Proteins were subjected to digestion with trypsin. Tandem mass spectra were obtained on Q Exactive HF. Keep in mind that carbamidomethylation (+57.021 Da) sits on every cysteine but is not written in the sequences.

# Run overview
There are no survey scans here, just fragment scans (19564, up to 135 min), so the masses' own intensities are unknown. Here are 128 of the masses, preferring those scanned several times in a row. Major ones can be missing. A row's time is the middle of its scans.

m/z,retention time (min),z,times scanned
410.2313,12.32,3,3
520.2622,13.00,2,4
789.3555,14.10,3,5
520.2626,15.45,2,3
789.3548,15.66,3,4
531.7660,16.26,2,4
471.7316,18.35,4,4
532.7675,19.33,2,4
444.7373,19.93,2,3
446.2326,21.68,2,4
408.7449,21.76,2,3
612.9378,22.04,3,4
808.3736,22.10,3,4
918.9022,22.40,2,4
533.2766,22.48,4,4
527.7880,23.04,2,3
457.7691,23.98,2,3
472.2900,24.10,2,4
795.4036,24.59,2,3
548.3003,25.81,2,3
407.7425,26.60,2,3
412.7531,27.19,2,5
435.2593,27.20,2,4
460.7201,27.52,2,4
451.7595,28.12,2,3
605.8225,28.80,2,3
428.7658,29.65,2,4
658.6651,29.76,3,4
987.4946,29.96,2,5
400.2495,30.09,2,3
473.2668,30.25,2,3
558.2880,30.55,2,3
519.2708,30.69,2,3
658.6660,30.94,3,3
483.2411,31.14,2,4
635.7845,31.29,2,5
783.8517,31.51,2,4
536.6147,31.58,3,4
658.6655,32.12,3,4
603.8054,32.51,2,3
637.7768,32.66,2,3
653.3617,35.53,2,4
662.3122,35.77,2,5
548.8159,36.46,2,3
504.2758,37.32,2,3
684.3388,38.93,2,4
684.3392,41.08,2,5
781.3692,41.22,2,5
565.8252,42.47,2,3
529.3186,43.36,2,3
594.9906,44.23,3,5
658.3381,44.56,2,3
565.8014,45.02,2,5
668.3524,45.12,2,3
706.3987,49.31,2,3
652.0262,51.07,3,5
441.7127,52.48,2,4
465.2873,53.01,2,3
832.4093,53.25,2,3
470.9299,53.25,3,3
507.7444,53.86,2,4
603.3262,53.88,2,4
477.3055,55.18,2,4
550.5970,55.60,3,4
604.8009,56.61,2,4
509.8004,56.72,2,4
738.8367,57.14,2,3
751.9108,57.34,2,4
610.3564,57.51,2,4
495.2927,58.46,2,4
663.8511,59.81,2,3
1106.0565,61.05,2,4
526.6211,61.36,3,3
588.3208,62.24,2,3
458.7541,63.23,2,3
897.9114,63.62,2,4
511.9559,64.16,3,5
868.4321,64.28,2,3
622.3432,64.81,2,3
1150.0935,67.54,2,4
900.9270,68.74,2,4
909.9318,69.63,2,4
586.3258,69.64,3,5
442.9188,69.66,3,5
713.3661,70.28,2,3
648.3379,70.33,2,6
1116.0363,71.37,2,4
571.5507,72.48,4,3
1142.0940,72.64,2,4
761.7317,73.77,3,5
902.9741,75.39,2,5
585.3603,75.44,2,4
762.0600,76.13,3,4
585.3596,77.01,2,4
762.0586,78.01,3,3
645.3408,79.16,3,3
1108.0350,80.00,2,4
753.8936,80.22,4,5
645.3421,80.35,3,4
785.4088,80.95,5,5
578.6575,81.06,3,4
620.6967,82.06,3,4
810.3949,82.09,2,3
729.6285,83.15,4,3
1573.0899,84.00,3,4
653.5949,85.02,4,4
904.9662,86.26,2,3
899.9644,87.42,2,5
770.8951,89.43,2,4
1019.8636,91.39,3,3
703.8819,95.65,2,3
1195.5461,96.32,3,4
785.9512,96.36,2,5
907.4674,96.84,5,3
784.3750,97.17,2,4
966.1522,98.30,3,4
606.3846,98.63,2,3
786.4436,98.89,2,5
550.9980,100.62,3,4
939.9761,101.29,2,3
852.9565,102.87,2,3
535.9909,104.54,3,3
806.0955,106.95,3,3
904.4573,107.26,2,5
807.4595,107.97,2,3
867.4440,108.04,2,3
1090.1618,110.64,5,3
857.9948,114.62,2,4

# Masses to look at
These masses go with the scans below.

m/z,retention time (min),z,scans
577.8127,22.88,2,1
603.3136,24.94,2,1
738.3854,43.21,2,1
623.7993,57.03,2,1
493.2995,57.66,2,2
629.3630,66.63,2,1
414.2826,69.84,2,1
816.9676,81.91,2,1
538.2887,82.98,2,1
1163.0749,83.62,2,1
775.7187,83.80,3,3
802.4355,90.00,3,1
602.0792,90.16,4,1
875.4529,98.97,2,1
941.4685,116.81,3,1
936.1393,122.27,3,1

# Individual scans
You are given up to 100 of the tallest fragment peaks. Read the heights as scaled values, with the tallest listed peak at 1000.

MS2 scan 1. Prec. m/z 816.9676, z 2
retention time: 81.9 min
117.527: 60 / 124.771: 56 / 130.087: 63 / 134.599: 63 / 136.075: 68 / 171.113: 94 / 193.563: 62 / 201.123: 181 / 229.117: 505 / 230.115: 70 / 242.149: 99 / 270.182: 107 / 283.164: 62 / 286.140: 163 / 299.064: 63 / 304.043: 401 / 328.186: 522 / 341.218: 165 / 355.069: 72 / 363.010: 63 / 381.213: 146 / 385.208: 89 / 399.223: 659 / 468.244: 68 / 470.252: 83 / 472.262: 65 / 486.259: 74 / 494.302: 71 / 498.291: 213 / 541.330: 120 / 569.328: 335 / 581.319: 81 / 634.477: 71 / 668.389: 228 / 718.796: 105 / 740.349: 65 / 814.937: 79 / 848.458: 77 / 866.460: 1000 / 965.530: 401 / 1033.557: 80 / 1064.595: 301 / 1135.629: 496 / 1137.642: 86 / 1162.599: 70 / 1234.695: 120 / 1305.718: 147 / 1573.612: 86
Putative peptide: DLVAVAVVPTSSISFK (confidence 0.99)
Peak identities:
y(8)	866.460
b(4)	399.223
b(3)	328.186
b(2)	229.117
y(11)	1135.629
y(9)	965.530
b(6)	569.328
y(10)	1064.595
b(7)	668.389
b(5)	498.291
a(2)	201.123
int VAVA	341.218
int PTS	286.140
y(3)	381.213
a(6)	541.330
y(12)	1234.695
int VAV	270.182
int AVA	242.149
int VA	171.113
int VPTS	385.208
y(5)	581.319
y(8)-H2O	848.458
y(4)	494.302
y(1)-NH3	130.087

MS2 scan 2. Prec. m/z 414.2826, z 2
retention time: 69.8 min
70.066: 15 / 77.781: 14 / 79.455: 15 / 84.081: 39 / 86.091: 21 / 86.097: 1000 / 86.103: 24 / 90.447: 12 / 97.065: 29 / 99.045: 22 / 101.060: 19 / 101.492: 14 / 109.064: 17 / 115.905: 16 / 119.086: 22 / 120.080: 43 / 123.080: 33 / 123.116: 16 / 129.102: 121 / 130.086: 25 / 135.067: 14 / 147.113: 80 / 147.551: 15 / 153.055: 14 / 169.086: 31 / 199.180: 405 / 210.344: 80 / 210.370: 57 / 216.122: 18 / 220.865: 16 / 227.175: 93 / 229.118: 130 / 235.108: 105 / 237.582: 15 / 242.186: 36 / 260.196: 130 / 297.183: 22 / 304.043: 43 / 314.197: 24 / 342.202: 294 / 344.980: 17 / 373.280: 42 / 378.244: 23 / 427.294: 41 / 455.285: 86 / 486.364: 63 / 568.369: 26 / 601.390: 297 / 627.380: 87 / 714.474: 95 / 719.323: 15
Putative peptide: LLDLLIK (confidence 0.75); or ILDILLK (confidence 0.20)
Leucine and isoleucine cannot be told apart here.
Peak identities (first sequence):
imm L/I	86.097
a(2)	199.180
y(5)	601.390
b(3)	342.202
y(2)	260.196
int LD	229.118
y(1)-H2O	129.102
y(6)	714.474
b(2)	227.175
b(4)	455.285
y(1)	147.113
y(4)	486.364
y(3)	373.280
a(4)	427.294
imm K-NH3	84.081
y(2)-H2O	242.186
b(5)	568.369
y(1)-NH3	130.086

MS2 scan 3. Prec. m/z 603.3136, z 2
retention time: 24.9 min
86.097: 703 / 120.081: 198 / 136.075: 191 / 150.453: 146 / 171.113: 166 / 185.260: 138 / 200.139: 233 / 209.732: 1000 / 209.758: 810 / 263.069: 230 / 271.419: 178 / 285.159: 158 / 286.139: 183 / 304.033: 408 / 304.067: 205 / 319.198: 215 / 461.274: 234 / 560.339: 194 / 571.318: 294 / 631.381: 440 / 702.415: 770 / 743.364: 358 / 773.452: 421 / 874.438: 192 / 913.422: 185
Putative peptide: LGDM[+15.9949]AAAVAAATK (confidence 0.99)
Peak identities:
y(8)	702.415
imm L/I	86.097
y(7)	631.381
y(9)	773.452
parent-CH4SO++	571.318
y(5)	461.274
int DM[+15.9949]	263.069
y(3)	319.198
y(6)	560.339
b(3)	286.139
b(2)	171.113

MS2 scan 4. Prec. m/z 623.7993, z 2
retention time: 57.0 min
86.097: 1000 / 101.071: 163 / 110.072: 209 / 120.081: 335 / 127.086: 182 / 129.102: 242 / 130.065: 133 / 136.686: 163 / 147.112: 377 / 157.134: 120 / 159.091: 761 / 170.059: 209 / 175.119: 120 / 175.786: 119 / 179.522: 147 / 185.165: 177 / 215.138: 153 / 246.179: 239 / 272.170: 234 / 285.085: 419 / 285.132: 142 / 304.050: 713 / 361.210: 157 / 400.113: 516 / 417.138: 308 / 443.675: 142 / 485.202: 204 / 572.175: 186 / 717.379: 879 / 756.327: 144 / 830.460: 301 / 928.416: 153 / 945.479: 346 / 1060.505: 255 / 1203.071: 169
Putative peptide: WDDIGGLEDVK (confidence 0.99)
Peak identities:
imm L/I	86.097
y(7)	717.379
imm W	159.091
y(1)	147.112
y(9)	945.479
b(3)	417.138
y(8)	830.460
y(10)	1060.505
y(1)-H2O	129.102
y(2)	246.179
y(3)	361.210

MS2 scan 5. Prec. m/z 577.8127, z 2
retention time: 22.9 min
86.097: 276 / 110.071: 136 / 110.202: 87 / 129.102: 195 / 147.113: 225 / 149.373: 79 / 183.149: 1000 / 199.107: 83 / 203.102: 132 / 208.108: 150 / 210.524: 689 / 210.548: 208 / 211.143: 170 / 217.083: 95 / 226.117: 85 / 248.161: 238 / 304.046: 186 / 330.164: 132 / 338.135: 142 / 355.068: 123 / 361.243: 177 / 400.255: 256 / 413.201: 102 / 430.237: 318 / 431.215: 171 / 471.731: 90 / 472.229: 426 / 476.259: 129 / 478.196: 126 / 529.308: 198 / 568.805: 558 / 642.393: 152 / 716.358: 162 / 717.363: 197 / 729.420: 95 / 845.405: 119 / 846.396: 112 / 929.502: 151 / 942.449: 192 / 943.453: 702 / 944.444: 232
Putative peptide: QPEASLVGPTR (confidence 0.99)
Peak identities:
parent-H2O++	568.805
y(4)	430.237
imm L/I	86.097
y(5)	529.308
y(6)	642.393
y(9)	929.502
b(2)-H2O	208.108
b(3)-NH3	338.135
y(7)	729.420
b(2)	226.117

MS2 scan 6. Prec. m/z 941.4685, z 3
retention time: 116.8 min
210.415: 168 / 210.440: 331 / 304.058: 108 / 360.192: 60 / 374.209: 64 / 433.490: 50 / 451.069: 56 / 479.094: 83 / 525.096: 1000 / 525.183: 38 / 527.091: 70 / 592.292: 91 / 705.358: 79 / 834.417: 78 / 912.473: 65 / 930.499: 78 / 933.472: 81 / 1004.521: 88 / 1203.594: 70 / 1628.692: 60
Putative peptide: VM[+15.9949]ILATDGLWDVMSAAQAVEIAM[+15.9949]QAR (confidence 0.85)
Peak identities:
y(5)	592.292
y(9)	1004.521
y(8)	933.472
y(6)	705.358
y(7)	834.417
b(9)	930.499
y(11)	1203.594
b(9)-H2O	912.473
y(3)	374.209
b(3)	360.192

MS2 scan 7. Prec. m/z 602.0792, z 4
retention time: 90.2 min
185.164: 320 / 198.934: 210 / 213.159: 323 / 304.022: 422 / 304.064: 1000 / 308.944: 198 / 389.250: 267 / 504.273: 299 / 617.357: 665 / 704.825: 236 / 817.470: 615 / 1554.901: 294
Putative peptide: VLVPVAHDSEEIEAVSIIDTLR (confidence 0.60)
Peak identities:
y(5)	617.357
y(7)	817.470
b(2)	213.159
a(2)	185.164
y(4)	504.273
y(3)	389.250

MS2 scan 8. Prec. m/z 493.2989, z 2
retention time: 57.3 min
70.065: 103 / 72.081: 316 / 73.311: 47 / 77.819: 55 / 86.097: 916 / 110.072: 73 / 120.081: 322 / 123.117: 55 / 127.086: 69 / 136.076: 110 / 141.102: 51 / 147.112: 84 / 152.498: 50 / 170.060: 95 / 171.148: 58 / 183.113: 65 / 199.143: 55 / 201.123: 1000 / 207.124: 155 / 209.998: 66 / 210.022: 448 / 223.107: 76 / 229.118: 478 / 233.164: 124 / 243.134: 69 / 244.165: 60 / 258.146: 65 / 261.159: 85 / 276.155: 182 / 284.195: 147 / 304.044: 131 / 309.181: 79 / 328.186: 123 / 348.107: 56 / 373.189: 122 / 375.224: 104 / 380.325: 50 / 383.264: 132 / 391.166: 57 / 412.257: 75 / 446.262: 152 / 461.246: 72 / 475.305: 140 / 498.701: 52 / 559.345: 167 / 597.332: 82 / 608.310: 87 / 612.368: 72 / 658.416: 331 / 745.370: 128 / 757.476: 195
Putative peptide: DLVVLAVEK (confidence 0.99)
Peak identities:
a(2)	201.123
imm L/I	86.097
b(2)	229.118
y(6)	658.416
imm V	72.081
y(7)	757.476
y(2)	276.155
y(5)	559.345
y(4)	446.262
int VLA	284.195
int VVLA	383.264
b(3)	328.186
y(3)	375.224
y(1)	147.112
y(2)-H2O	258.146
int VV-CO	171.148
int VV	199.143

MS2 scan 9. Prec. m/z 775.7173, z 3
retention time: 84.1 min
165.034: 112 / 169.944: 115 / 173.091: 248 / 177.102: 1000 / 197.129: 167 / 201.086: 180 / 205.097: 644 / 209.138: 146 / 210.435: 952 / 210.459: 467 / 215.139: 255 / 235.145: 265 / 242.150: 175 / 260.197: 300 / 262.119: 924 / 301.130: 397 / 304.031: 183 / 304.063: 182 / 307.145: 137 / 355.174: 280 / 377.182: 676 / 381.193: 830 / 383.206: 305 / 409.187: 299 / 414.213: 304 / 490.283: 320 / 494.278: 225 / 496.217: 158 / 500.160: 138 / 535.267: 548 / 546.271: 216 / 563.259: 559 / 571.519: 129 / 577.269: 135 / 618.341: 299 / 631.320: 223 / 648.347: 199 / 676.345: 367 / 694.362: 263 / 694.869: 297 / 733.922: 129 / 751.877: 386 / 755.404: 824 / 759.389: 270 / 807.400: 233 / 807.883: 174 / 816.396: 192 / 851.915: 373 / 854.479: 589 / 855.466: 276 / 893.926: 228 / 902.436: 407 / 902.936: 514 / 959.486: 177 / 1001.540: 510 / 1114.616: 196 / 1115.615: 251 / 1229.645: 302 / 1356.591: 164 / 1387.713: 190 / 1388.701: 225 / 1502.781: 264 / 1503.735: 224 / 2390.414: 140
Putative peptide: GFGFITAEDGTDLFVHQTEIK (confidence 0.99)
Peak identities:
a(2)	177.102
b(3)	262.119
a(4)	381.193
y(6)	755.404
b(2)	205.097
y(7)	854.479
y(16)++ isotope	902.936
y(8)	1001.540
y(16)++	902.436
y(13)++	751.877
y(15)++	851.915
b(7)-H2O	676.345
y(4)	490.283
y(10)	1229.645
y(2)	260.197
b(4)	409.187
y(5)	618.341
b(7)	694.362
int IT	215.139
y(9) isotope	1115.615
int TA	173.091
y(14)-H2O++	807.400
y(16)-NH3++	893.926
y(9)	1114.616
y(14)++	816.396
y(12)	1387.713
int AE	201.086
y(14)-NH3++	807.883
int IT-H2O	197.129
int HQTE	496.217

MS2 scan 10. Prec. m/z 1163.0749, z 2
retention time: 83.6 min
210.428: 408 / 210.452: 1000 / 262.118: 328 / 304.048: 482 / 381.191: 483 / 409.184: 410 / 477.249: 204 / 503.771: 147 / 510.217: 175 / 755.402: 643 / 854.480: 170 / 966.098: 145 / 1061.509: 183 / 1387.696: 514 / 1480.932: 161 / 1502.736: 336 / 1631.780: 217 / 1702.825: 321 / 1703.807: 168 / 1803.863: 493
Same neutral mass as scan 9, at another charge. The peaks in common include that scan's b(3), b(4), y(6), y(7) and y(12).
Putative peptide: GFGFITAEDGTDLFVHQTEIK (confidence 0.90)
Peak identities:
y(6)	755.402
y(12)	1387.696
y(16)	1803.863
a(4)	381.191
b(4)	409.184
y(13)	1502.736
b(3)	262.118
y(15)	1702.825
y(14)	1631.780
y(7)	854.480

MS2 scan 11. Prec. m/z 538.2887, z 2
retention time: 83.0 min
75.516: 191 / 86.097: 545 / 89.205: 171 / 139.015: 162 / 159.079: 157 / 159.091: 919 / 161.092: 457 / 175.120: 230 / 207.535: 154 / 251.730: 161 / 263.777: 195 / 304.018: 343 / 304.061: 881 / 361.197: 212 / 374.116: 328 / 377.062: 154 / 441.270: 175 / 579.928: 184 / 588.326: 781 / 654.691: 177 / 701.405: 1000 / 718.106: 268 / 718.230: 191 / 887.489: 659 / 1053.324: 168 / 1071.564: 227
Putative peptide: TSWLNLWR (confidence 0.99)
Peak identities:
y(5)	701.405
imm W	159.091
y(4)	588.326
y(6)	887.489
imm L/I	86.097
a(2)	161.092
y(1)	175.120
y(2)	361.197

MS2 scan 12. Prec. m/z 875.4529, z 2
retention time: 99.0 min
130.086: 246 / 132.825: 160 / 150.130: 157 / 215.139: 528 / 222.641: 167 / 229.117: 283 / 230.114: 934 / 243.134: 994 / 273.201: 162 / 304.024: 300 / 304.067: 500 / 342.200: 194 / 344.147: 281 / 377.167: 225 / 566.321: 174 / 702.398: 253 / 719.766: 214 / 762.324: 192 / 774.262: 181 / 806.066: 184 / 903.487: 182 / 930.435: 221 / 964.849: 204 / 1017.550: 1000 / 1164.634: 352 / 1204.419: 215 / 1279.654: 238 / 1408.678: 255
Putative peptide: IEVEDFPAFIVIDDK (confidence 0.99)
Peak identities:
y(9)	1017.550
b(2)	243.134
a(2)	215.139
y(10)	1164.634
int EV	229.117
y(12)	1408.678
y(6)	702.398
y(1)-NH3	130.086
y(11)	1279.654
y(3)	377.167
b(3)	342.200
y(8)-NH3	903.487

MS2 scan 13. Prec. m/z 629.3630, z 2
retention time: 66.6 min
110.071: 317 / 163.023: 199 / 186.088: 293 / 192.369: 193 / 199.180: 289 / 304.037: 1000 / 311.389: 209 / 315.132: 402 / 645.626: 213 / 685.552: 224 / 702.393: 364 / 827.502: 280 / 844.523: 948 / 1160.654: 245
Putative peptide: ANEVTLQTLLR (confidence 0.90)
Peak identities:
y(7)	844.523
b(3)	315.132
b(2)	186.088
y(7)-NH3	827.502

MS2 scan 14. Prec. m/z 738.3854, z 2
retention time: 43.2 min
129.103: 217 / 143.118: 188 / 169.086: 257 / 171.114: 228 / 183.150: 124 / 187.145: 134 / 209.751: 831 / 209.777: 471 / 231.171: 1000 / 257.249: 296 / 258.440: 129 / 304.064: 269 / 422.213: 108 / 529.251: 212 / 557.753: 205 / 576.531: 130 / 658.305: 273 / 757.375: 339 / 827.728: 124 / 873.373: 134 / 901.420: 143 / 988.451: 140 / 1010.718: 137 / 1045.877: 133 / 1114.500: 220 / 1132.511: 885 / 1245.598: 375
Putative peptide: VADDKEVSGSSGILV (confidence 0.99)
Peak identities:
y(2)	231.171
b(12)	1132.511
b(13)	1245.598
b(7)	757.375
b(6)	658.305
b(2)	171.114
b(12)-H2O	1114.500
b(11)-H2O++	529.251
b(12)-H2O++	557.753
a(2)	143.118
b(9)	901.420
b(10)	988.451

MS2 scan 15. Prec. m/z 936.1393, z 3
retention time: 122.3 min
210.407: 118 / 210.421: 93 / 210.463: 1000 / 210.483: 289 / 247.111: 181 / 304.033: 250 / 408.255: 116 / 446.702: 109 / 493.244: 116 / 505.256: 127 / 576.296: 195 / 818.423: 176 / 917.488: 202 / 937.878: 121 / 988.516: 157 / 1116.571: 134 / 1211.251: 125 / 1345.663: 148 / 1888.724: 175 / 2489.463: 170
Relative to scan 6, the neutral mass is about 15.99 Da lighter. Shifted by that mass: scan 6's y(5) to 576.296, y(7) to 818.423, y(8) to 917.488, y(9) to 988.516.
Putative peptide: VM[+15.9949]ILATDGLWDVMSAAQAVEIAMQAR (confidence 0.85)
Peak identities:
y(8)	917.488
y(5)	576.296
b(2)	247.111
y(7)	818.423
y(9)	988.516
y(13)	1345.663
b(10)	1116.571
y(4)	505.256

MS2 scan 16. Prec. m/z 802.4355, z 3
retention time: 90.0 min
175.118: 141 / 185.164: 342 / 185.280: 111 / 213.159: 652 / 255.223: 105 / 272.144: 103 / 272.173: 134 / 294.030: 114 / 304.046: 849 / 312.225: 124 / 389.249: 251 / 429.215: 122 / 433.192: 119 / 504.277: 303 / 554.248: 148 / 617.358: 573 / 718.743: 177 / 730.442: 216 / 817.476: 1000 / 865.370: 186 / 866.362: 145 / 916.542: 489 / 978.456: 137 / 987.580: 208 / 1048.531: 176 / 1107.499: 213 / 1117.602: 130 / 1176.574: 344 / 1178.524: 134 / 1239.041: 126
Putative peptide: VLVPVAHDSEEIEAVSIIDTLR (confidence 0.99)
Peak identities:
y(7)	817.476
b(2)	213.159
y(5)	617.358
y(8)	916.542
b(11)	1176.574
a(2)	185.164
y(4)	504.277
y(3)	389.249
y(6)	730.442
y(9)	987.580
y(1)	175.118
b(3)	312.225

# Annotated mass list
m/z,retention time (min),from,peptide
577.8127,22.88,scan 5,QPEASLVGPTR
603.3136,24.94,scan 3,LGDM[+15.9949]AAAVAAATK
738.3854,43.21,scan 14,VADDKEVSGSSGILV
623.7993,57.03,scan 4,WDDIGGLEDVK
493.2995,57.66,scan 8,DLVVLAVEK
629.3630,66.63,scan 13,ANEVTLQTLLR
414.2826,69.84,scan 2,LLDLLIK (I or L uncertain)
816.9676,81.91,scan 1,DLVAVAVVPTSSISFK
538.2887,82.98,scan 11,TSWLNLWR
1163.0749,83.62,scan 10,GFGFITAEDGTDLFVHQTEIK
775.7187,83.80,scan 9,GFGFITAEDGTDLFVHQTEIK
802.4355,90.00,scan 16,VLVPVAHDSEEIEAVSIIDTLR
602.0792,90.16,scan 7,VLVPVAHDSEEIEAVSIIDTLR (uncertain)
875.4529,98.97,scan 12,IEVEDFPAFIVIDDK
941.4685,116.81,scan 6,VM[+15.9949]ILATDGLWDVMSAAQAVEIAM[+15.9949]QAR
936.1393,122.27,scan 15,VM[+15.9949]ILATDGLWDVMSAAQAVEIAMQAR